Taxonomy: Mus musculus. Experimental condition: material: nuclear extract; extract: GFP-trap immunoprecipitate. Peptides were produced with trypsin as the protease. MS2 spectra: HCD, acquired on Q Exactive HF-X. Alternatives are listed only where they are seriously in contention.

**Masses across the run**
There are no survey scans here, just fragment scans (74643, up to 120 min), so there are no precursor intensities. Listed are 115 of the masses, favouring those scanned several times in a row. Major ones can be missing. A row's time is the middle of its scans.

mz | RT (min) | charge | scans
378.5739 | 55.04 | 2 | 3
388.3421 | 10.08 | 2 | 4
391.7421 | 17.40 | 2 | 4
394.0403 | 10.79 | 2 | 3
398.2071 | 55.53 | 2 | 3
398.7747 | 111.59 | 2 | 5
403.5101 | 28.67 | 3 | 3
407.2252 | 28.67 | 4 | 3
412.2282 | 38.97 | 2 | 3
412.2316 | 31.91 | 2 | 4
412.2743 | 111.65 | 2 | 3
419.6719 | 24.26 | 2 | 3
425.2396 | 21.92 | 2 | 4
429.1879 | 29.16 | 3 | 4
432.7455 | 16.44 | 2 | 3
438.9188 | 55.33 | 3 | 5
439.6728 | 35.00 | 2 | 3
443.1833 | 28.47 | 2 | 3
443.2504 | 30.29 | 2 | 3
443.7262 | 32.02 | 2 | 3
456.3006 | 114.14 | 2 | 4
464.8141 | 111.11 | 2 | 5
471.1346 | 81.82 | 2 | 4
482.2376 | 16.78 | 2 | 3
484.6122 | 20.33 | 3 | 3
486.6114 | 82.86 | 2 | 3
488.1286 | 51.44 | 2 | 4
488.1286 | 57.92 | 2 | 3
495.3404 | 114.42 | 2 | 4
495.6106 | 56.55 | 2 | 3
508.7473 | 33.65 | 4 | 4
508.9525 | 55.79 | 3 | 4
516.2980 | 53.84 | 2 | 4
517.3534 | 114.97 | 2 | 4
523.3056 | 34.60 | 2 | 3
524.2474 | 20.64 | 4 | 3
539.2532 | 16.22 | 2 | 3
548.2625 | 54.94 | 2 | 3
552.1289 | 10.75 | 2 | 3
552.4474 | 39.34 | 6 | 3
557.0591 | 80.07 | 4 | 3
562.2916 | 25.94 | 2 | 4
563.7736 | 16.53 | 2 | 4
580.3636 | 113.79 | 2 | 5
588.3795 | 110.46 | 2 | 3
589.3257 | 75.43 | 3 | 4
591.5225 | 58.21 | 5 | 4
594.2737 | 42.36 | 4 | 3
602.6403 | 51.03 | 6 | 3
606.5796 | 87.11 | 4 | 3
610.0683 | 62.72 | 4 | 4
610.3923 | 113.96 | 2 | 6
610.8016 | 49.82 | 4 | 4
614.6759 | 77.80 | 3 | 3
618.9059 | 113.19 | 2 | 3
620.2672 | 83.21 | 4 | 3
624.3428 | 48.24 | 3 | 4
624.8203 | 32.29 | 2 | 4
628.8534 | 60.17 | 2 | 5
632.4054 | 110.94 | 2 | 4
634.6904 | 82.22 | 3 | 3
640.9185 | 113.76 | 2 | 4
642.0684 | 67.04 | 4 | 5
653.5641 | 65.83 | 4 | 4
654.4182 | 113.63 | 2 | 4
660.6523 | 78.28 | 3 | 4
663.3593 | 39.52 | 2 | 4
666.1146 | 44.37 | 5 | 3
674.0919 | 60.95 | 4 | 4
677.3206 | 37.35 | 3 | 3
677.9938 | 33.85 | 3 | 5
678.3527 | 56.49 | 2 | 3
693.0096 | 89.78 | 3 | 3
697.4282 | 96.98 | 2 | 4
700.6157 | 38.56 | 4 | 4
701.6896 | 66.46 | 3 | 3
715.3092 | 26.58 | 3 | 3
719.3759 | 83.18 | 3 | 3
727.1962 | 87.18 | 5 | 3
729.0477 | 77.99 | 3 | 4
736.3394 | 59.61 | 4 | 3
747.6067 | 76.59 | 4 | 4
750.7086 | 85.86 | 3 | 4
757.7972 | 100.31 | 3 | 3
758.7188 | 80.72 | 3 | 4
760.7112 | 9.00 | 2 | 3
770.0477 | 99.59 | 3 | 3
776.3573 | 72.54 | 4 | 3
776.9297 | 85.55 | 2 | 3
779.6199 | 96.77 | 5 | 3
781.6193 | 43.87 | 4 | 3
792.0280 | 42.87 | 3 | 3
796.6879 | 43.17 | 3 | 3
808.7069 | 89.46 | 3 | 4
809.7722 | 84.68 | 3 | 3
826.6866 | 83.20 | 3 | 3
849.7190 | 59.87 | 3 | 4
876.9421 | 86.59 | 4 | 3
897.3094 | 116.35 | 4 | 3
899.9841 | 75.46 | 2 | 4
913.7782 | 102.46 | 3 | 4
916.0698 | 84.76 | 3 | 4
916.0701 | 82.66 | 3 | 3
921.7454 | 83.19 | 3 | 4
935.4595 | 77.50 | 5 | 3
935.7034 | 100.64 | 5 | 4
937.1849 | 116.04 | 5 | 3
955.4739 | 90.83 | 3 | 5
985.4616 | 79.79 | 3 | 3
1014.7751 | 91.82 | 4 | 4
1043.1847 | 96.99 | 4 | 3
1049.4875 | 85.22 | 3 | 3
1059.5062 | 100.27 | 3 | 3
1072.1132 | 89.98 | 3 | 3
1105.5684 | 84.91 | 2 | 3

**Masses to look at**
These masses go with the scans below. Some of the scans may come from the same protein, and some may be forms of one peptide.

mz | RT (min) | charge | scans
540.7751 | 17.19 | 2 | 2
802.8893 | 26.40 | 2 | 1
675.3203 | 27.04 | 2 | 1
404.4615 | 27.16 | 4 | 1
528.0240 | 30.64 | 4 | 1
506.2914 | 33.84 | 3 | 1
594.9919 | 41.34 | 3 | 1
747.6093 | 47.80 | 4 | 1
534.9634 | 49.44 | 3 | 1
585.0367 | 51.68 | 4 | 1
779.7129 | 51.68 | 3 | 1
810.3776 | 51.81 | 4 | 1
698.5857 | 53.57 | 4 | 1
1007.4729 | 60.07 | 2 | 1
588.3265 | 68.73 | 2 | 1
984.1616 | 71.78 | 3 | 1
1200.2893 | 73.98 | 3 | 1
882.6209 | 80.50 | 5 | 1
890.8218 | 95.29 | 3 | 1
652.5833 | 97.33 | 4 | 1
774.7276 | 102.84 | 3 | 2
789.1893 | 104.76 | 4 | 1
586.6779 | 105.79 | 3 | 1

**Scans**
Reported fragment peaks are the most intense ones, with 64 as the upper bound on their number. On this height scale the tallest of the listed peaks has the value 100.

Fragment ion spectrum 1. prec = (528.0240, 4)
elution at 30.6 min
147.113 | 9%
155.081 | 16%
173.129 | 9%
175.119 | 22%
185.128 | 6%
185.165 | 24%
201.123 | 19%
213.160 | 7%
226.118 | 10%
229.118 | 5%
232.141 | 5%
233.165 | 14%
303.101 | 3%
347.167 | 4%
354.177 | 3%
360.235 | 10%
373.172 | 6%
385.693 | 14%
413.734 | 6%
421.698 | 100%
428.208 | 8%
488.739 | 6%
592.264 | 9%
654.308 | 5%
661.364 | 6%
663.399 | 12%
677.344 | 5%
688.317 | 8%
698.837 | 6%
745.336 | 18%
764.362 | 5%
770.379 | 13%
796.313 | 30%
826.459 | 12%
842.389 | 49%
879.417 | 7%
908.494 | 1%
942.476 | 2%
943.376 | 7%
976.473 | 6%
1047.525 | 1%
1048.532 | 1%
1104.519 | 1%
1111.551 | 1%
Likeliest peptide: KIGQQPQQPGAPPQQDYTK
P(correct): 90%
Source protein: Far upstream element-binding protein 2 (Khsrp, Q3U0V1)
Annotation: y(1) (147.113), y(8)++ (488.739), y(5) (654.308), y(6)-H2O (764.362), y(7) (879.417), b(8) (908.494), y(8) (976.473), y(10) (1104.519)

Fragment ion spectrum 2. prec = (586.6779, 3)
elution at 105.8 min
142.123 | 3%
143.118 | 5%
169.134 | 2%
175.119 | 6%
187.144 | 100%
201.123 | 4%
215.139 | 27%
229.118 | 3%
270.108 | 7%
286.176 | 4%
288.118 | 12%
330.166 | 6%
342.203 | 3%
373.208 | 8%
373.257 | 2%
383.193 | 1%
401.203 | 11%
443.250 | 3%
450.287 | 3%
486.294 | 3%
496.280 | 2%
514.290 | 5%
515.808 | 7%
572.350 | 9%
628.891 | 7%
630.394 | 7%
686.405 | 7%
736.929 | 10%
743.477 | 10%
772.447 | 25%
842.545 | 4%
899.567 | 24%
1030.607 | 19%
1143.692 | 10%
Likeliest peptide: TLATDILMGVLKEVVR
P(correct): 99%
Source protein: ATP-dependent RNA helicase DHX15 (Dhx15, O35286)
Annotation: y(1) (175.119), a(2) (187.144), int DI-CO (201.123), b(2) (215.139), int DI (229.118), int ATD-H2O (270.108), b(3) (286.176), int ATD (288.118), int TDI (330.166), int DIL (342.203), y(3) (373.257), int LATD (401.203), int TDIL (443.250), y(8)++ (450.287), y(9)++ (515.808), y(10)++ (572.350), y(11)++ (628.891), y(5) (630.394), y(12)++ (686.405), y(13)++ (736.929), y(6) (743.477), y(14)++ (772.447), y(7) (842.545), y(8) (899.567), y(9) (1030.607), y(10) (1143.692)

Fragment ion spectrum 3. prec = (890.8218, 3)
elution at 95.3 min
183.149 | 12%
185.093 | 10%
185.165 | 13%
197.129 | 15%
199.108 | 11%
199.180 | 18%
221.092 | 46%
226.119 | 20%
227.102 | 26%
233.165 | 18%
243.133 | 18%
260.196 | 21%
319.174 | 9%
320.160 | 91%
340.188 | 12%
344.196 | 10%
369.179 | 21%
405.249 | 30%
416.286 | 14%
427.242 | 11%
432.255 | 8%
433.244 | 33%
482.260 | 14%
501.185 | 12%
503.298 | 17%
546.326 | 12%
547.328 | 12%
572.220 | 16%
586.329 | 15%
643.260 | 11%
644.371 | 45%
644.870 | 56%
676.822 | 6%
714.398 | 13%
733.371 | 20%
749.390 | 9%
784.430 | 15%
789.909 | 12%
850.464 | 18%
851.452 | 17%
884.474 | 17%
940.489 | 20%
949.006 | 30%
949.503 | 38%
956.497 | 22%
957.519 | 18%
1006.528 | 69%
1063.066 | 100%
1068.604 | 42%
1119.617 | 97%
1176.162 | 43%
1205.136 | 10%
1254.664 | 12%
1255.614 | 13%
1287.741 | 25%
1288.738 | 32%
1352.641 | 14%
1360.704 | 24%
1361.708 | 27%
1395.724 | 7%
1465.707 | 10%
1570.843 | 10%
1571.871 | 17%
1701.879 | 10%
Likeliest peptide: YGVIILDEAHERTLATDILMGVLK
P(correct): 90%
Source protein: ATP-dependent RNA helicase DHX15 (Dhx15, O35286)
Annotation: b(2) (221.092), y(2) (260.196), b(3) (320.160), a(4) (405.249), y(4) (416.286), b(4) (433.244), b(5) (546.326), y(5) (547.328), b(13)++ (749.390), b(17)-H2O++ (940.489), y(17)++ (949.006), y(17)++ iso1 (949.503), b(9)-H2O (956.497), y(18)++ (1006.528), y(19)++ (1063.066), y(20)++ (1119.617), y(21)++ (1176.162)

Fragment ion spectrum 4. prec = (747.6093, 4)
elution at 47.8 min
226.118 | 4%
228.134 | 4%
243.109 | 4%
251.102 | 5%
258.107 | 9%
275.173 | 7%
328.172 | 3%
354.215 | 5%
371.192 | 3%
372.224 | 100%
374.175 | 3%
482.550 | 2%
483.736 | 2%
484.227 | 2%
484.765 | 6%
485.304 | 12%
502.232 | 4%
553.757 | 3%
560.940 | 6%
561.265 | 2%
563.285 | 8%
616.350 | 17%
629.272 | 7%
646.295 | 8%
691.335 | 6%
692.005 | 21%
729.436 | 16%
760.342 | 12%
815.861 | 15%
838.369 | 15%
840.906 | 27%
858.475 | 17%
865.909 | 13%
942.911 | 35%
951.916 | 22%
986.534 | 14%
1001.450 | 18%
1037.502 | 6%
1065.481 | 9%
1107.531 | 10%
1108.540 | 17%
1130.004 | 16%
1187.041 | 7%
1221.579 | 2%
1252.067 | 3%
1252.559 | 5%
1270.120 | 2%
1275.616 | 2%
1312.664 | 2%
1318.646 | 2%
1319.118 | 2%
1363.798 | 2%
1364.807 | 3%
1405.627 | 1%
Likeliest peptide: GRGGPPGQFHDNANGGQ(-17.03)NGTVQEIMIPAGK
P(correct): 30%
Source protein: Far upstream element-binding protein 2 (Khsrp, Q3U0V1), if the peptide is right
Annotation: int PAG (226.118), int VQ (228.134), int ANG (243.109), int QE (258.107), y(3) (275.173), b(4) (328.172), y(4)-H2O (354.215), int QEI (371.192), y(4) (372.224), int EIM (374.175), y(9)-H2O++ (484.765), y(5) (485.304), int QEIM (502.232), b(11)++ (553.757), y(6) (616.350), b(13)++ (646.295), y(7) (729.436), b(16)++ (760.342), b(17)++ (815.861), y(8) (858.475), b(20)-H2O++ (942.911), b(20)++ (951.916), y(9) (986.534), b(21)++ (1001.450), b(22)++ (1065.481), b(23)++ (1130.004), b(25)++ (1252.067), b(25)++ iso1 (1252.559), b(14) (1405.627)

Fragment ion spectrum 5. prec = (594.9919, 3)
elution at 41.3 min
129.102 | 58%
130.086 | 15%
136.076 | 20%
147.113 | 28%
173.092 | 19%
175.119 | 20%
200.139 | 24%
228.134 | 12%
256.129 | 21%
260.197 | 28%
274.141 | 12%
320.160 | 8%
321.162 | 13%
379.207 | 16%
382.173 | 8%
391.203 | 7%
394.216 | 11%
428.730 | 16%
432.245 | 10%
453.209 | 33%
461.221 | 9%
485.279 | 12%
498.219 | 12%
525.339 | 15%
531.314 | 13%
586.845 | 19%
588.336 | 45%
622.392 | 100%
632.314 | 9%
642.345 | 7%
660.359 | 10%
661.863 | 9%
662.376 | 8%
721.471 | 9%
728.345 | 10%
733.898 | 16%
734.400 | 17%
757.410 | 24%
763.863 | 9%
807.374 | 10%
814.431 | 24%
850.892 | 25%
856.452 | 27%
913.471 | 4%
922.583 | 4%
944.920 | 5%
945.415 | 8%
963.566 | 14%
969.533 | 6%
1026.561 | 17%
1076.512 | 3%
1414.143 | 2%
Likeliest peptide: IKREVDDLGPEVGDIK
P(correct): 99%
Source protein: ATP-dependent RNA helicase DHX15 (Dhx15, O35286)
Annotation: y(1)-H2O (129.102), y(1)-NH3 (130.086), y(1) (147.113), y(2) (260.197), y(7)++ (379.207), b(7)++ (428.730), y(4) (432.245), int PEVGD (498.219), y(5) (531.314), y(6)-H2O (642.345), y(6) (660.359), y(7) (757.410), y(8) (814.431), b(7) (856.452), b(8) (969.533), b(9) (1026.561)

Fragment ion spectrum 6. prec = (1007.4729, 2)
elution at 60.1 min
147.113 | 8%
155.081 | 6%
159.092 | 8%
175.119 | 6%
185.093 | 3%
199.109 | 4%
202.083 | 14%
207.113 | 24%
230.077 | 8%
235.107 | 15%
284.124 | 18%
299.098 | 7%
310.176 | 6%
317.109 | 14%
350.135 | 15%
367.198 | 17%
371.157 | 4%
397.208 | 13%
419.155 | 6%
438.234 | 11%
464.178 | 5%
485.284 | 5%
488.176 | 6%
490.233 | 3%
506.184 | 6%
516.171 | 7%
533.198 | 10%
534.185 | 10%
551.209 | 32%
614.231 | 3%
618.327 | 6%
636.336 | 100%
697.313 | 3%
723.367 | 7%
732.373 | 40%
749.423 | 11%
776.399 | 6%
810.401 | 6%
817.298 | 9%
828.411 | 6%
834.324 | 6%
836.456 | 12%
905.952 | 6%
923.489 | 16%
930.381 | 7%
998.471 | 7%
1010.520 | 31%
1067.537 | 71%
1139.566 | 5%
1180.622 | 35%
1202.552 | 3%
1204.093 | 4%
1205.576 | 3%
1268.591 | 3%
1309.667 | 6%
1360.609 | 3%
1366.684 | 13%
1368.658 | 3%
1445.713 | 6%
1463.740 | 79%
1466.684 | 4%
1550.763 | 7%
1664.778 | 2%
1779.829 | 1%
Likeliest peptide: SFDNSPGELGSSSLPTAGYK
P(correct): 99%
Source protein: Protein AF-10 (Mllt10, O54826)
Annotation: y(1) (147.113), int PG (155.081), int SP (185.093), int PT (199.109), int NS (202.083), a(2) (207.113), int DN (230.077), b(2) (235.107), int PGE (284.124), int DNS-H2O (299.098), y(2) (310.176), int DNS (317.109), b(3) (350.135), y(3) (367.198), int SPGE (371.157), int PGEL (397.208), y(4) (438.234), b(4) (464.178), int PTAGY (490.233), b(5)-H2O (533.198), b(5)-NH3 (534.185), b(5) (551.209), y(6)-H2O (618.327), y(6) (636.336), y(15)-H2O++ (723.367), y(15)++ (732.373), y(7) (749.423), b(8)-NH3 (817.298), b(8) (834.324), y(8) (836.456), y(9) (923.489), b(9)-NH3 (930.381), prec-H2O++ (998.471), y(10) (1010.520), y(11) (1067.537), y(12) (1180.622), y(13) (1309.667), b(14)-H2O (1360.609), y(14) (1366.684), y(15) (1463.740), y(16) (1550.763), y(18) (1779.829)

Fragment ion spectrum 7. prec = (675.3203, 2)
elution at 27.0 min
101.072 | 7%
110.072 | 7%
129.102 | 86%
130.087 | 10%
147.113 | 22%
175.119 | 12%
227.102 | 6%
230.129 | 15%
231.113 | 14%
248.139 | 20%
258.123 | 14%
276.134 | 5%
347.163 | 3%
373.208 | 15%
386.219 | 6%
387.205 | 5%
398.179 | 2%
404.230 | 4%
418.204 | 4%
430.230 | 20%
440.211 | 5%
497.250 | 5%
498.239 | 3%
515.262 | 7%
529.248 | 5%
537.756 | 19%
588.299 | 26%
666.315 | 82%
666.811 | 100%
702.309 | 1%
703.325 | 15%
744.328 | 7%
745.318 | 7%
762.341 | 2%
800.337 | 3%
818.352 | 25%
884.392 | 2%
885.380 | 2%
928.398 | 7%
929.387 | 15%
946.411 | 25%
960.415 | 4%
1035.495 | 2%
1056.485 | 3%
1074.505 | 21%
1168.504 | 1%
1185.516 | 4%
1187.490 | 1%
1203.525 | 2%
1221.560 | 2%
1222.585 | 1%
Likeliest peptide: QFKQDDGTGPEK
P(correct): 99%
Source protein: Far upstream element-binding protein 2 (Khsrp, Q3U0V1)
Annotation: a(1) (101.072), y(1)-H2O (129.102), y(1)-NH3 (130.087), y(1) (147.113), int PE (227.102), a(2) (248.139), b(2)-H2O (258.123), b(2) (276.134), y(3) (373.208), b(3)-H2O (386.219), b(3)-NH3 (387.205), b(3) (404.230), y(4) (430.230), b(4)-NH3 (515.262), y(10)-NH3++ (529.248), y(6) (588.299), prec-H2O++ (666.315), prec-NH3++ (666.811), y(7) (703.325), b(6)-H2O (744.328), b(6)-NH3 (745.318), b(6) (762.341), y(8)-H2O (800.337), y(8) (818.352), y(9)-H2O (928.398), y(9)-NH3 (929.387), y(9) (946.411), b(11)-H2O (1185.516), b(11) (1203.525)

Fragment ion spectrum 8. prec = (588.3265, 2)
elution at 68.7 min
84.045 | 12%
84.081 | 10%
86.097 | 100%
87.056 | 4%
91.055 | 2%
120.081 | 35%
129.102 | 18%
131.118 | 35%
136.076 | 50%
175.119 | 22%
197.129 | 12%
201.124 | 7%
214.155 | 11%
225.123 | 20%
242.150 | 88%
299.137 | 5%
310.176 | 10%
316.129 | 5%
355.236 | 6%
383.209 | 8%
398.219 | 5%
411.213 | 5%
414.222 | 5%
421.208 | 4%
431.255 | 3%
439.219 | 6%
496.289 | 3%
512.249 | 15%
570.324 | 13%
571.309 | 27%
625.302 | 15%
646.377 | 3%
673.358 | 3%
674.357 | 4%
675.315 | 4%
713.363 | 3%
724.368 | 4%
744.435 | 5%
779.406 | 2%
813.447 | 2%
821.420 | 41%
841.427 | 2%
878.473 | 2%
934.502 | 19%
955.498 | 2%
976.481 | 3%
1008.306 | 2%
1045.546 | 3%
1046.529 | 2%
Likeliest peptide: LQLPVWEYK
P(correct): 99%
Source protein: ATP-dependent RNA helicase DHX15 (Dhx15, O35286)
Annotation: immonium E-H2O (84.045), immonium K-NH3 (84.081), immonium L/I (86.097), y(1)-H2O (129.102), immonium Y (136.076), int PV (197.129), a(2) (214.155), b(2)-NH3 (225.123), b(2) (242.150), y(2) (310.176), int WE (316.129), b(3) (355.236), int PVW (383.209), y(6)++ (411.213), y(3)-H2O (421.208), y(3) (439.219), int LPVW (496.289), int PVWE (512.249), y(4) (625.302), int PVWEY (675.315), y(5) (724.368), y(6) (821.420), y(7) (934.502), y(8)-NH3 (1045.546)

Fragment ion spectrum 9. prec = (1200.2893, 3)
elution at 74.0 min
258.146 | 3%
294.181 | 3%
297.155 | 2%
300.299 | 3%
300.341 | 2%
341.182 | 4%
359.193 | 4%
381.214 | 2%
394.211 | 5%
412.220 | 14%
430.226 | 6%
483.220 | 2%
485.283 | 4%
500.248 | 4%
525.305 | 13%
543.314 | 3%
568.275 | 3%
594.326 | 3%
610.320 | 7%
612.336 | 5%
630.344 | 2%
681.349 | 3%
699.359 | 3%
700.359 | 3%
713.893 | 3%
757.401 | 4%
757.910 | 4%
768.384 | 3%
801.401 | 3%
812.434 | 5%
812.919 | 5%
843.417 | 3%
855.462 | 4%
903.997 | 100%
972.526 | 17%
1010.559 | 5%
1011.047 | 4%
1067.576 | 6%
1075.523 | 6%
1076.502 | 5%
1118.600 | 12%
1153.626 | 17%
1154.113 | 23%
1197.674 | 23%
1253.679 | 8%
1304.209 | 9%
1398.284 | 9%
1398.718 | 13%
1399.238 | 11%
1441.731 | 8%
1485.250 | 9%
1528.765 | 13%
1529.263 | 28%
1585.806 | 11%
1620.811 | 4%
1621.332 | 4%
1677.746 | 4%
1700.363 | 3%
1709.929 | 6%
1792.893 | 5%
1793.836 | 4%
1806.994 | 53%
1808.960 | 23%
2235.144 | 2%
Likeliest peptide: TVGTALSSSGMTSIATNNVPPVSSAAPKPTSWAAIAR
P(correct): 99%
Source protein: YTH domain-containing family protein 3 (Ythdf3, Q8BYK6)
Annotation: b(3) (258.146), int VPP (294.181), b(4)-H2O (341.182), b(4) (359.193), int PPVS (381.214), b(5)-H2O (412.220), b(5) (430.226), b(6)-H2O (525.305), b(6) (543.314), b(7)-H2O (612.336), b(7) (630.344), b(8)-H2O (699.359), y(14)++ (713.893), y(15)++ (757.401), y(15)++ iso1 (757.910), b(10)-H2O (843.417), y(17)++ (855.462), y(18)++ (903.997), y(9) (972.526), y(20)++ (1010.559), y(21)++ (1067.576), b(12)-H2O (1075.523), y(23)++ (1153.626), y(11) (1197.674), y(25)++ (1253.679), y(26)++ (1304.209), y(29)++ (1441.731), y(30)++ (1485.250), y(31)++ (1528.765), y(31)++ iso1 (1529.263), b(34)++ (1620.811), y(17) (1709.929), b(19) (1792.893), y(18) (1806.994), y(22) (2235.144)

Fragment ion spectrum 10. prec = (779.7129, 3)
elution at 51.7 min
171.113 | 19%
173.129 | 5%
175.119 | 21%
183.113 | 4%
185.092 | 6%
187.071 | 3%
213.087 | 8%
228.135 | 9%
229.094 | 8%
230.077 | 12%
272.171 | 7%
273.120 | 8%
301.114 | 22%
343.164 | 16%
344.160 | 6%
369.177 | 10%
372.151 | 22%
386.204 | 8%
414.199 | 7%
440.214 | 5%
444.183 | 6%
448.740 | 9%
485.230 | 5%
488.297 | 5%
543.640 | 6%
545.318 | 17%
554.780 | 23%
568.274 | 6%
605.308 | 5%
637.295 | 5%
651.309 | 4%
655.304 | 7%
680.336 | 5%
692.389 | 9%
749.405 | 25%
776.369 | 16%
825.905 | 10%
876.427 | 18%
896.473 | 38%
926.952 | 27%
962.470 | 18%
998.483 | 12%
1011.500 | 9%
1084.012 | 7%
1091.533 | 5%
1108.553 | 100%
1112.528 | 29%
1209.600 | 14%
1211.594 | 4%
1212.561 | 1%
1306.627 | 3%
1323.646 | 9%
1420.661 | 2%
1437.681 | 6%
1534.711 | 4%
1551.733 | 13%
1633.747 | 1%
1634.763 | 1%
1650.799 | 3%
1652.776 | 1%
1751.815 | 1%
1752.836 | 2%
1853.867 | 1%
Likeliest peptide: IGGDAATTVNNNTPDFGFGGQKR
P(correct): 99%
Source protein: Far upstream element-binding protein 2 (Khsrp, Q3U0V1)
Annotation: b(2) (171.113), y(1) (175.119), int PD-CO (185.092), int DA (187.071), int PD (213.087), b(3) (228.135), int NN (229.094), int GGD (230.077), int GGDA (301.114), b(4) (343.164), a(5) (386.204), b(5) (414.199), int NNNT (444.183), y(8)++ (448.740), y(4) (488.297), y(5) (545.318), y(10)++ (554.780), b(7)-H2O (568.274), y(11)++ (605.308), y(6) (692.389), y(7) (749.405), y(14)++ (776.369), y(15)++ (825.905), y(16)++ (876.427), y(8) (896.473), y(17)++ (926.952), y(18)++ (962.470), y(9) (1011.500), y(21)++ (1084.012), y(10)-NH3 (1091.533), y(10) (1108.553), y(22)++ (1112.528), y(11) (1209.600), b(13)-NH3 (1212.561), y(12)-NH3 (1306.627), y(12) (1323.646), y(13)-NH3 (1420.661), y(13) (1437.681), y(14)-NH3 (1534.711), y(14) (1551.733), y(15) (1650.799)

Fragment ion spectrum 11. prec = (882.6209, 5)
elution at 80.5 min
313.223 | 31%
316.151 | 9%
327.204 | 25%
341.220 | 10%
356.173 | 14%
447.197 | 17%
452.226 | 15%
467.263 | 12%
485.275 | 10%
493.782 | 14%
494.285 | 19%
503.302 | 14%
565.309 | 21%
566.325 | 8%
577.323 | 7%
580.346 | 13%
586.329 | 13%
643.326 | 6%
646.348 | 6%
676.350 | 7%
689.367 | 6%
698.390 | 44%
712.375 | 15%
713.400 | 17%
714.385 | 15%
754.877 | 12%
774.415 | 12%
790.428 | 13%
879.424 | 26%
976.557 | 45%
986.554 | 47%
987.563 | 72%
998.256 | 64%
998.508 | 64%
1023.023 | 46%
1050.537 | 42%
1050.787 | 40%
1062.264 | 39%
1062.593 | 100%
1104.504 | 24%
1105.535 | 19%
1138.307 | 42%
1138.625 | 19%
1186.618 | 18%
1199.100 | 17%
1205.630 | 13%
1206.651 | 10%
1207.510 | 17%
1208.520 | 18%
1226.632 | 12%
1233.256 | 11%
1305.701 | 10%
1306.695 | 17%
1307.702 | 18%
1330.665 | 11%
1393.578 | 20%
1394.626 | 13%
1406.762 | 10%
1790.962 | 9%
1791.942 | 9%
Likeliest peptide: FAHIDGDHLTLLNVYHAFKQNHESVQWCYDNFINYR isolated at M+1
P(correct): 50%
Source protein: ATP-dependent RNA helicase DHX15 (Dhx15, O35286), if the peptide is right
Annotation: b(3) (356.173), b(8)++ (447.197), y(3) (452.226), y(4) (565.309), y(5) (712.375), y(8) (1104.504), y(9) (1207.510), y(9) iso1 (1208.520), y(10) (1393.578)

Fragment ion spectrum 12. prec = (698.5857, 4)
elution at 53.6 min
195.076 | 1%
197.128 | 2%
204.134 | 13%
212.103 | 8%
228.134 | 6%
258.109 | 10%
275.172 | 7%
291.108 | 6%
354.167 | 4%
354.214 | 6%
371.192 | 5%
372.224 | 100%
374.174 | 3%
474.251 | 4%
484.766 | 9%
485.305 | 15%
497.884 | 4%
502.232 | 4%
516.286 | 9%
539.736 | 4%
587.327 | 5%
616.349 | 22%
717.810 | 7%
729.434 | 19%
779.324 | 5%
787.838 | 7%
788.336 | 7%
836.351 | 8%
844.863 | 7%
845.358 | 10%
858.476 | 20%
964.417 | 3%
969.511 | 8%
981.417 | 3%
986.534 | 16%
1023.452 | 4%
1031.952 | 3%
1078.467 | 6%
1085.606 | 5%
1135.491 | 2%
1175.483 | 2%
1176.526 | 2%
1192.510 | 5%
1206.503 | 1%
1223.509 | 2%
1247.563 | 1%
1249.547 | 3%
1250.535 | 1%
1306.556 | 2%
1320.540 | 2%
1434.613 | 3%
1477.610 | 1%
Likeliest peptide: GGPPGQFHDNANGGQNGTVQEIMIPAGK
P(correct): 99%
Source protein: Far upstream element-binding protein 2 (Khsrp, Q3U0V1)
Annotation: y(2) (204.134), b(3) (212.103), int VQ (228.134), int QE (258.109), y(3) (275.172), y(4)-H2O (354.214), int QEI (371.192), y(4) (372.224), int EIM (374.174), y(9)-H2O++ (484.766), y(5) (485.305), int QEIM (502.232), b(11)++ (539.736), y(6) (616.349), b(15)++ (717.810), y(7) (729.434), b(18)-H2O++ (844.863), b(18)-NH3++ (845.358), y(8) (858.476), y(9)-NH3 (969.511), y(9) (986.534), b(21)++ (1031.952), b(11) (1078.467), y(10) (1085.606), b(12)-NH3 (1175.483), b(12) (1192.510), b(14) (1306.556), b(15) (1434.613)

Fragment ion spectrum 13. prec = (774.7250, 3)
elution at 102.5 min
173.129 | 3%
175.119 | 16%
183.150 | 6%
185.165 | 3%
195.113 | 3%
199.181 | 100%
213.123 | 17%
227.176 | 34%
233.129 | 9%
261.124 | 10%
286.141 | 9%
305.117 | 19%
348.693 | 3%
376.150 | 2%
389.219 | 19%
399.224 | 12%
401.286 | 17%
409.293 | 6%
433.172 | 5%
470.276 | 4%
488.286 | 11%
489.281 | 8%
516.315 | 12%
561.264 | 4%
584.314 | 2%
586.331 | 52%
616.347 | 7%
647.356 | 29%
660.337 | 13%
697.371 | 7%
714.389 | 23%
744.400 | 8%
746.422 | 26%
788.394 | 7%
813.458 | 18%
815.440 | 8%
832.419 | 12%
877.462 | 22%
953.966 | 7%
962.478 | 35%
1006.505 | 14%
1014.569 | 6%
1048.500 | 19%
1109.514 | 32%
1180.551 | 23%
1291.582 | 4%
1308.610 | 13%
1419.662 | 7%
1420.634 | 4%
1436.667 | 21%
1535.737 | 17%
Likeliest peptide: IIGDPYKVQQACEMVMDILR
P(correct): 99%
Source protein: Far upstream element-binding protein 2 (Khsrp, Q3U0V1)
Annotation: y(1) (175.119), a(2) (199.181), b(2) (227.176), int PY-CO (233.129), int PY (261.124), int IGD (286.141), int DPY (376.150), int PYK (389.219), b(4) (399.224), y(3) (401.286), int GDPY (433.172), int PYKV (488.286), y(4) (516.315), int PYKVQ (616.347), y(5) (647.356), int PYKVQQ (744.400), y(6) (746.422), y(14)++ (832.419), y(7) (877.462), y(16)-NH3++ (953.966), y(16)++ (962.478), y(8) (1006.505), b(9) (1014.569), y(18)++ (1048.500), y(9) (1109.514), y(10) (1180.551), y(11)-NH3 (1291.582), y(11) (1308.610), y(12) (1436.667), y(13) (1535.737)

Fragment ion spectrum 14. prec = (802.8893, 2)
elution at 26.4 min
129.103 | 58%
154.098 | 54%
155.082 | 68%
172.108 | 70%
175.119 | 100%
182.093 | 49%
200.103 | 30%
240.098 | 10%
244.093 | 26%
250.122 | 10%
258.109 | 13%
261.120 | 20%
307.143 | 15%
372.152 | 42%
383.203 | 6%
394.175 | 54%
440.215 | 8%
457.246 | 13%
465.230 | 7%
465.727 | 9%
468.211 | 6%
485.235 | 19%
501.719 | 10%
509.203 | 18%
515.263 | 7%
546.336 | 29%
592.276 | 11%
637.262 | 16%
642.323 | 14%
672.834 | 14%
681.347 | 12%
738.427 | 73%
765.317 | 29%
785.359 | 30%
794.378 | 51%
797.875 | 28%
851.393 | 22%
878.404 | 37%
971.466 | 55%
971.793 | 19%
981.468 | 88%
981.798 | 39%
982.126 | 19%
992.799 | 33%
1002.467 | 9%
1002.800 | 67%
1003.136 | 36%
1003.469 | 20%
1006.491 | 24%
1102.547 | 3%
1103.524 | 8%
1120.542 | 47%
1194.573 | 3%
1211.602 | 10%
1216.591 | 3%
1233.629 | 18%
Likeliest peptide: GGEQINKIQQDSGCK
P(correct): 99%
Source protein: Far upstream element-binding protein 2 (Khsrp, Q3U0V1)
Annotation: y(1)-H2O (129.103), b(3) (244.093), y(2) (250.122), y(3) (307.143), b(4) (372.152), y(4) (394.175), b(5)-NH3 (468.211), b(5) (485.235), y(5) (509.203), y(6) (637.262), y(12)-NH3++ (672.834), y(12)++ (681.347), y(7) (765.317), prec-NH3++ (794.378), y(8) (878.404), y(9) (1006.491), y(10)-NH3 (1103.524), y(10) (1120.542), b(11)-NH3 (1194.573), b(11) (1211.602), y(11)-NH3 (1216.591), y(11) (1233.629)

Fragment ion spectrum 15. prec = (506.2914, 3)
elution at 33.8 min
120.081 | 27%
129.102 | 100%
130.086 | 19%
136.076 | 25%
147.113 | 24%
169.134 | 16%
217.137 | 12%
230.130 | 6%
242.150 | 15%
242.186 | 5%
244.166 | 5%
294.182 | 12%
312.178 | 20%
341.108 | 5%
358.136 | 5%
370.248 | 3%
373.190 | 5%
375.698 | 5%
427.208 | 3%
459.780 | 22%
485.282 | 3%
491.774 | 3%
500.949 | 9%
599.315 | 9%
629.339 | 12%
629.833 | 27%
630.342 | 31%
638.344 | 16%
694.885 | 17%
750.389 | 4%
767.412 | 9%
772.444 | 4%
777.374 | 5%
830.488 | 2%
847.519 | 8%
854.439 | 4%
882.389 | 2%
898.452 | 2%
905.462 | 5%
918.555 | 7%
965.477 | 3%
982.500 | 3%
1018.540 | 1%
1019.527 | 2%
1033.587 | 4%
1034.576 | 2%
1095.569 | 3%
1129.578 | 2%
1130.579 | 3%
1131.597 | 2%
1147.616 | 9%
Likeliest peptide: KIQNDAGVRIQFK
P(correct): 99%
Source protein: Far upstream element-binding protein 2 (Khsrp, Q3U0V1) (or a close relative)
Annotation: immonium F (120.081), y(1)-H2O (129.102), y(1)-NH3 (130.086), y(1) (147.113), int IQ (242.150), b(2) (242.186), y(2) (294.182), int QND (358.136), b(3) (370.248), y(8)++ (459.780), b(9)++ (491.774), b(5) (599.315), y(11)-H2O++ (629.339), y(11)-NH3++ (629.833), y(11)++ (638.344), y(12)++ (694.885), y(7)-NH3 (830.488), y(7) (847.519), y(8) (918.555), y(9) (1033.587), y(10) (1147.616)

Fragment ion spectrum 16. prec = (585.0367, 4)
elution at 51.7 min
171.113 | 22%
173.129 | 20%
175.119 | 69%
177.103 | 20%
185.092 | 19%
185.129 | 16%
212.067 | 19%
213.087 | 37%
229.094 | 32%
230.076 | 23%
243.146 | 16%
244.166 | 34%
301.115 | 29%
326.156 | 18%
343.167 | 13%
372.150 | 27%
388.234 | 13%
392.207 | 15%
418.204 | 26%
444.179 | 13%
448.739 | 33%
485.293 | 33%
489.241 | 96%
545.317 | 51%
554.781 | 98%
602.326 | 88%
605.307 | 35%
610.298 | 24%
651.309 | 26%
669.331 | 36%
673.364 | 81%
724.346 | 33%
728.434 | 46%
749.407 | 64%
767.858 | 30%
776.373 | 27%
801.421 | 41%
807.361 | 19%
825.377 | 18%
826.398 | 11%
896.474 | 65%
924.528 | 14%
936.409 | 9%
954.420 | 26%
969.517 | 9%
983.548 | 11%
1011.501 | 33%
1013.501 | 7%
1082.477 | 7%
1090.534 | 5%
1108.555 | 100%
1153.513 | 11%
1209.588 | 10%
The same neutral mass as scan 10, in a different charge state and at about the same time. Recurring here: that scan's y(7), y(8), y(8)++, y(9), y(10), y(10)++, y(11)++ and y(14)++.
Likeliest peptide: IGGDAATTVNNNTPDFGFGGQKR
P(correct): 90%
Source protein: Far upstream element-binding protein 2 (Khsrp, Q3U0V1)
Annotation: b(2) (171.113), y(1) (175.119), int PD-CO (185.092), int PD (213.087), int NN (229.094), int GGD (230.076), int GGDA (301.115), y(8)++ (448.739), y(5) (545.317), y(10)++ (554.781), y(11)++ (605.307), y(7) (749.407), y(14)-NH3++ (767.858), y(14)++ (776.373), y(8) (896.474), y(9) (1011.501), y(10)-H2O (1090.534), y(10) (1108.555)
Probable co-eluting peptide: GFKFDETEQALANER, charge 3, m/z 585.62; its peaks: y(3) (418.204), y(4) (489.241), y(5) (602.326), y(6) (673.364), y(7) (801.421), b(7) (825.377), b(8) (954.420), b(9) (1082.477), b(10) (1153.513)

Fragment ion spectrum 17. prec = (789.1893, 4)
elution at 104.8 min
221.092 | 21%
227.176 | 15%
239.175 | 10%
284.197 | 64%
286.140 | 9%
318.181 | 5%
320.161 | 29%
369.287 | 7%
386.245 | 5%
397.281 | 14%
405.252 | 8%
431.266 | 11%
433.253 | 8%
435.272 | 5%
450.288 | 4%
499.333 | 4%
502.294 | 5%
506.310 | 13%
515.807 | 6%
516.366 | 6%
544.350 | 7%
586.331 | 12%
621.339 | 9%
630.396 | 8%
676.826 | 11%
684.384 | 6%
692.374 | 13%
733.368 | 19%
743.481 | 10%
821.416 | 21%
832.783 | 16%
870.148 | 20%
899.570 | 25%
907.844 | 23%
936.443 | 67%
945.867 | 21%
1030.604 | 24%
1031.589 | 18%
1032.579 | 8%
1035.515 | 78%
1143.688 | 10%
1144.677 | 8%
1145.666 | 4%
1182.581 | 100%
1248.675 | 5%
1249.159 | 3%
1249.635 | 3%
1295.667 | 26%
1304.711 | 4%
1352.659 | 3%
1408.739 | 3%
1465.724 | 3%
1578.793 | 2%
Compared with scan 3, this peptide measures about 483.28 Da heavier. Recurring here: that scan's b(2), b(3) and b(4). Moved by the same mass, divided by the ion's charge: scan 3's y(2) to 743.481 (y(6) here), y(4) to 899.570 (y(8) here), y(5) to 1030.604 (y(9) here), y(19)++ to 1304.711 (y(23)++ here).
Likeliest peptide: YGVIILDEAHERTLATDILMGVLKEVVR
P(correct): 90%
Source protein: ATP-dependent RNA helicase DHX15 (Dhx15, O35286)
Annotation: b(2) (221.092), b(3) (320.161), a(4) (405.252), b(4) (433.253), y(8)++ (450.288), y(4) (502.294), y(9)++ (515.807), y(5) (630.396), y(6) (743.481), y(23)+++ (870.148), y(8) (899.570), y(24)+++ (907.844), y(9) (1030.604), y(10) (1143.688), y(23)++ (1304.711)

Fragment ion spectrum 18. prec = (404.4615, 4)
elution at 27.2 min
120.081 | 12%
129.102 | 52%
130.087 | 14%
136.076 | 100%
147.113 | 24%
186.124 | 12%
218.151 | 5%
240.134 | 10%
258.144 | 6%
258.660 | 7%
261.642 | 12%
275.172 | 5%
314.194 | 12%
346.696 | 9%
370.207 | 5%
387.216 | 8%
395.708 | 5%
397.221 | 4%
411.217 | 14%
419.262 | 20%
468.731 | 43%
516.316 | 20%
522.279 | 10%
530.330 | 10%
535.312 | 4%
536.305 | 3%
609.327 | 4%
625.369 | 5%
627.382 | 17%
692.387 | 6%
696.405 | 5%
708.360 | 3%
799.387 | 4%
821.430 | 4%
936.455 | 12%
Likeliest peptide: HRLDLGEDYPSGKK
P(correct): 99%
Source protein: ATP-dependent RNA helicase DHX15 (Dhx15, O35286)
Annotation: y(1)-H2O (129.102), y(1)-NH3 (130.087), immonium Y (136.076), y(1) (147.113), int GK (186.124), y(5)++ (258.660), b(4)++ (261.642), b(6)++ (346.696), int PSGK (370.207), b(7)++ (411.217), y(4) (419.262), b(8)++ (468.731), y(5) (516.316), b(4) (522.279), b(6) (692.387), b(7) (821.430), b(8) (936.455)

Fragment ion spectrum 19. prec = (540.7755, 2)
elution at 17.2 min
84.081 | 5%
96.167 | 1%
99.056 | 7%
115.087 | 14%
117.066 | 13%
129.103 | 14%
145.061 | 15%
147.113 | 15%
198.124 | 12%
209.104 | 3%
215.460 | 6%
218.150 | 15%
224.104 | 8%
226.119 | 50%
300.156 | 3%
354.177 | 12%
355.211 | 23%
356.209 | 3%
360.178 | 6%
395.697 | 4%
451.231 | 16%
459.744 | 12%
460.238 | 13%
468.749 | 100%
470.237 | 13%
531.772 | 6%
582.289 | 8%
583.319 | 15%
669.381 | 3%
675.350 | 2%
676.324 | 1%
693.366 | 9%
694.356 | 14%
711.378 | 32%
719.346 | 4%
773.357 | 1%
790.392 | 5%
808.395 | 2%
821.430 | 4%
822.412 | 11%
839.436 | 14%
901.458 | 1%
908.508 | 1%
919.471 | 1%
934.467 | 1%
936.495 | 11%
Likeliest peptide: GSPQQIDHAK
P(correct): 99%
Source protein: Far upstream element-binding protein 2 (Khsrp, Q3U0V1)
Annotation: immonium K-NH3 (84.081), a(2) (117.066), y(1)-H2O (129.103), b(2) (145.061), y(1) (147.113), int PQ-CO (198.124), int HA (209.104), y(2) (218.150), b(3)-H2O (224.104), int PQ (226.119), int PQQ (354.177), y(3) (355.211), y(8)-H2O++ (459.744), y(8)-NH3++ (460.238), y(8)++ (468.749), y(4) (470.237), prec-H2O++ (531.772), int PQQID (582.289), y(5) (583.319), y(6)-H2O (693.366), y(6)-NH3 (694.356), y(6) (711.378), int PQQIDH (719.346), y(7)-H2O (821.430), y(7)-NH3 (822.412), y(7) (839.436), y(8)-NH3 (919.471), y(8) (936.495)

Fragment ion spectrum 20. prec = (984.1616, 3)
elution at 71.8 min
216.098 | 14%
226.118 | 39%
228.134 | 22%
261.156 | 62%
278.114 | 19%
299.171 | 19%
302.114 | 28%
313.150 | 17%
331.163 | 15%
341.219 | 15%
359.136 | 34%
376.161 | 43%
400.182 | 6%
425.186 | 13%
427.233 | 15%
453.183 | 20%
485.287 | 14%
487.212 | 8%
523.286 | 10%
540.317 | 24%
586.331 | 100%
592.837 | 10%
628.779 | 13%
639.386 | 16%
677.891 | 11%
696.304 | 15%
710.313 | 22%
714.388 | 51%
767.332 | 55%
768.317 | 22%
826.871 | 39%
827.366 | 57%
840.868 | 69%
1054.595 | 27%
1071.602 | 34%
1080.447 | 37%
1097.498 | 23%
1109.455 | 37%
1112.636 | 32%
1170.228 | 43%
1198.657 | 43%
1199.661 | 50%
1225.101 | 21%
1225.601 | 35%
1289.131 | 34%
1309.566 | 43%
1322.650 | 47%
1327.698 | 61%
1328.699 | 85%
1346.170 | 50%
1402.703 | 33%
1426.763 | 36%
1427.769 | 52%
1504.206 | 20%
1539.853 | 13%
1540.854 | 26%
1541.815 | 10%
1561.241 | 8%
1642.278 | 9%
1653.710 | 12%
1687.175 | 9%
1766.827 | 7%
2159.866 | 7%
Likeliest peptide: TSMTEEYRVPDGMVGLIIGRGGEQINK
P(correct): 90%
Source protein: Far upstream element-binding protein 2 (Khsrp, Q3U0V1)
Annotation: y(2) (261.156), b(3)-H2O (302.114), y(11)++ (592.837), y(13)++ (677.891), b(15)++ (827.366), y(10) (1071.602), b(9)-NH3 (1080.447), b(9) (1097.498), b(23)++ (1225.101), b(23)++ iso1 (1225.601), b(24)++ (1289.131), b(11) (1309.566), b(26)++ (1402.703), b(15) (1653.710), b(16) (1766.827)

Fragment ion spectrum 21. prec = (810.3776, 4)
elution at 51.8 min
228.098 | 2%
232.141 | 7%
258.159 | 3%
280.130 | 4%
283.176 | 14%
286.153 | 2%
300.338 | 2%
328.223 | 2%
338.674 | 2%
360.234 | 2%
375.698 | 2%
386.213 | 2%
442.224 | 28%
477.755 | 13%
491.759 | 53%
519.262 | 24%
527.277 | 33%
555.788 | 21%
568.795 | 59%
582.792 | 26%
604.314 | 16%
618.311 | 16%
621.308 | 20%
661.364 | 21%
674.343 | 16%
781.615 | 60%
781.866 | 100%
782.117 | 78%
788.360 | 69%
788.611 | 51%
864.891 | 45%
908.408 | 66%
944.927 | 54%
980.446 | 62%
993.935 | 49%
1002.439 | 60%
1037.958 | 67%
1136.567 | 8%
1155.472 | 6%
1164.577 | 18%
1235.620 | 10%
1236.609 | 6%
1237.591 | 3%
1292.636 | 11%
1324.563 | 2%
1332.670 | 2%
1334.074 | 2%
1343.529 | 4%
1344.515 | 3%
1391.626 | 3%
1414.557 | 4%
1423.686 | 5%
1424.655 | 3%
Likeliest peptide: no confident match

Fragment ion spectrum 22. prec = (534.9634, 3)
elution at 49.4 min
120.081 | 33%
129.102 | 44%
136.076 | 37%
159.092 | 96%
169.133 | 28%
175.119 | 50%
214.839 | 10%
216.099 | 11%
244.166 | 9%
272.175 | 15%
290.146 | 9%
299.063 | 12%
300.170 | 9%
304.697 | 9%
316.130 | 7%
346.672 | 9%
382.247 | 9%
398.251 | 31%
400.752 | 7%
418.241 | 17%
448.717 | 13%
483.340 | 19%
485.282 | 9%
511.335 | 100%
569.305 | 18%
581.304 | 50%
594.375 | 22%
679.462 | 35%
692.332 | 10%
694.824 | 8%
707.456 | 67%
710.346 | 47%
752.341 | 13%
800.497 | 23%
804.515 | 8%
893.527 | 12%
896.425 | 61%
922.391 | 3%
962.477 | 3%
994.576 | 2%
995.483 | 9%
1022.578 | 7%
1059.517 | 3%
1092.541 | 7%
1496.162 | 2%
Likeliest peptide: RLQLPVWEYKDR
P(correct): 99%
Source protein: ATP-dependent RNA helicase DHX15 (Dhx15, O35286)
Annotation: immonium Y (136.076), immonium W (159.092), y(1) (175.119), y(2) (290.146), b(5)++ (304.697), int WE (316.130), y(5)-H2O++ (346.672), b(3) (398.251), y(3) (418.241), y(6)++ (448.717), a(4) (483.340), b(4) (511.335), y(4) (581.304), a(6) (679.462), y(5)-H2O (692.332), b(6) (707.456), y(5) (710.346), b(7) (893.527), y(6) (896.425), a(8) (994.576), b(8) (1022.578), y(8) (1092.541)

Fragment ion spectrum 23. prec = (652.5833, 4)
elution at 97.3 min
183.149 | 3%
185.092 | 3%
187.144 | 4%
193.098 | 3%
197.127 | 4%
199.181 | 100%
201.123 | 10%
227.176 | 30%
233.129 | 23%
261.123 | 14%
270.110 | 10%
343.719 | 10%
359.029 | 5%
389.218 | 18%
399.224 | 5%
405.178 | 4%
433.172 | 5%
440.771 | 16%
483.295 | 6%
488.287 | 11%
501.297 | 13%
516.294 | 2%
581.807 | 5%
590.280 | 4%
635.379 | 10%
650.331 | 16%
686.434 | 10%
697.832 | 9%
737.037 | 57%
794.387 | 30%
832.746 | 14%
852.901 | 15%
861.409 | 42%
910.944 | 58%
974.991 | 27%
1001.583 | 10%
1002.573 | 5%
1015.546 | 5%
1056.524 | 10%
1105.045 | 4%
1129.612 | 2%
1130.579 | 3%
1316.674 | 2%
Against scan 13, this peptide measures about 285.15 Da heavier. Recurring here: scan 13's b(2) and b(4). Shifted by that mass, divided by the ion's charge: that scan's y(3) to 686.434 (y(5) here), y(14)++ to 974.991 (y(16)++ here), y(16)++ to 1105.045 (y(18)++ here).
Likeliest peptide: IIGDPYKVQQACEMVMDILRER
P(correct): 99%
Source protein: Far upstream element-binding protein 2 (Khsrp, Q3U0V1)
Annotation: a(2) (199.181), b(2) (227.176), int PY-CO (233.129), int PY (261.123), int GDP (270.110), y(5)++ (343.719), int PYK (389.218), b(4) (399.224), int GDPY (433.172), int PYKV (488.287), y(9)++ (581.807), y(16)+++ (650.331), y(5) (686.434), y(11)++ (697.832), y(18)+++ (737.037), y(20)+++ (794.387), y(14)-NH3++ (852.901), y(14)++ (861.409), y(15)++ (910.944), y(16)++ (974.991), y(17)++ (1056.524), y(18)++ (1105.045), b(12) (1316.674)

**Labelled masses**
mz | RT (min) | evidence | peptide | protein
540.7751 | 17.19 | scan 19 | GSPQQIDHAK | Khsrp
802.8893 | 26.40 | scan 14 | GGEQINKIQQDSGCK | Khsrp
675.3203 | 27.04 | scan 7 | QFKQDDGTGPEK | Khsrp
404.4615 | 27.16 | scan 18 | HRLDLGEDYPSGKK | Dhx15
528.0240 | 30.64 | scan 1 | KIGQQPQQPGAPPQQDYTK | Khsrp
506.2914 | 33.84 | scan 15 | KIQNDAGVRIQFK | Khsrp (or a close relative)
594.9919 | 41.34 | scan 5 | IKREVDDLGPEVGDIK | Dhx15
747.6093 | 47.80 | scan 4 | GRGGPPGQFHDNANGGQ(-17.03)NGTVQEIMIPAGK (only a guess) | Khsrp, if the peptide is right
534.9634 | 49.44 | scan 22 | RLQLPVWEYKDR | Dhx15
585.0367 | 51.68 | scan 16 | IGGDAATTVNNNTPDFGFGGQKR | Khsrp
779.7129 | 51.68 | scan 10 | IGGDAATTVNNNTPDFGFGGQKR | Khsrp
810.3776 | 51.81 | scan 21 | not assigned | -
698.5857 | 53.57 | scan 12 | GGPPGQFHDNANGGQNGTVQEIMIPAGK | Khsrp
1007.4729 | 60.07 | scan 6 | SFDNSPGELGSSSLPTAGYK | Mllt10
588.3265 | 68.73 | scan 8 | LQLPVWEYK | Dhx15
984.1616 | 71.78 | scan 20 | TSMTEEYRVPDGMVGLIIGRGGEQINK | Khsrp
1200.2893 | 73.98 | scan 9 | TVGTALSSSGMTSIATNNVPPVSSAAPKPTSWAAIAR | Ythdf3
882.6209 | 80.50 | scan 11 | FAHIDGDHLTLLNVYHAFKQNHESVQWCYDNFINYR isolated at M+1 (only a guess) | Dhx15, if the peptide is right
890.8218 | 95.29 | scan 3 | YGVIILDEAHERTLATDILMGVLK | Dhx15
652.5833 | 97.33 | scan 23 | IIGDPYKVQQACEMVMDILRER | Khsrp
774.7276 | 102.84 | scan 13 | IIGDPYKVQQACEMVMDILR | Khsrp
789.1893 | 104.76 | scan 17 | YGVIILDEAHERTLATDILMGVLKEVVR | Dhx15
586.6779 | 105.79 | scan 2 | TLATDILMGVLKEVVR | Dhx15

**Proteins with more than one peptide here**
- Scans 1, 7, 10, 12, 13, 14, 15, 16, 19, 20 and 23: 10 peptides of Far upstream element-binding protein 2 (Khsrp, Q3U0V1). These scans cover residues 89-111, 144-178, 218-245, 286-307, 348-369, 480-489 and 629-647 of its 748 residues. 1 of the peptides could also come from a close relative. Scan 4 may belong here too.
- Scans 2, 3, 5, 8, 17, 18 and 22: 7 peptides of ATP-dependent RNA helicase DHX15 (Dhx15, O35286). These scans cover residues 5-18, 134-145, 254-281 and 369-384 of its 795 residues. Scan 11 may belong here too.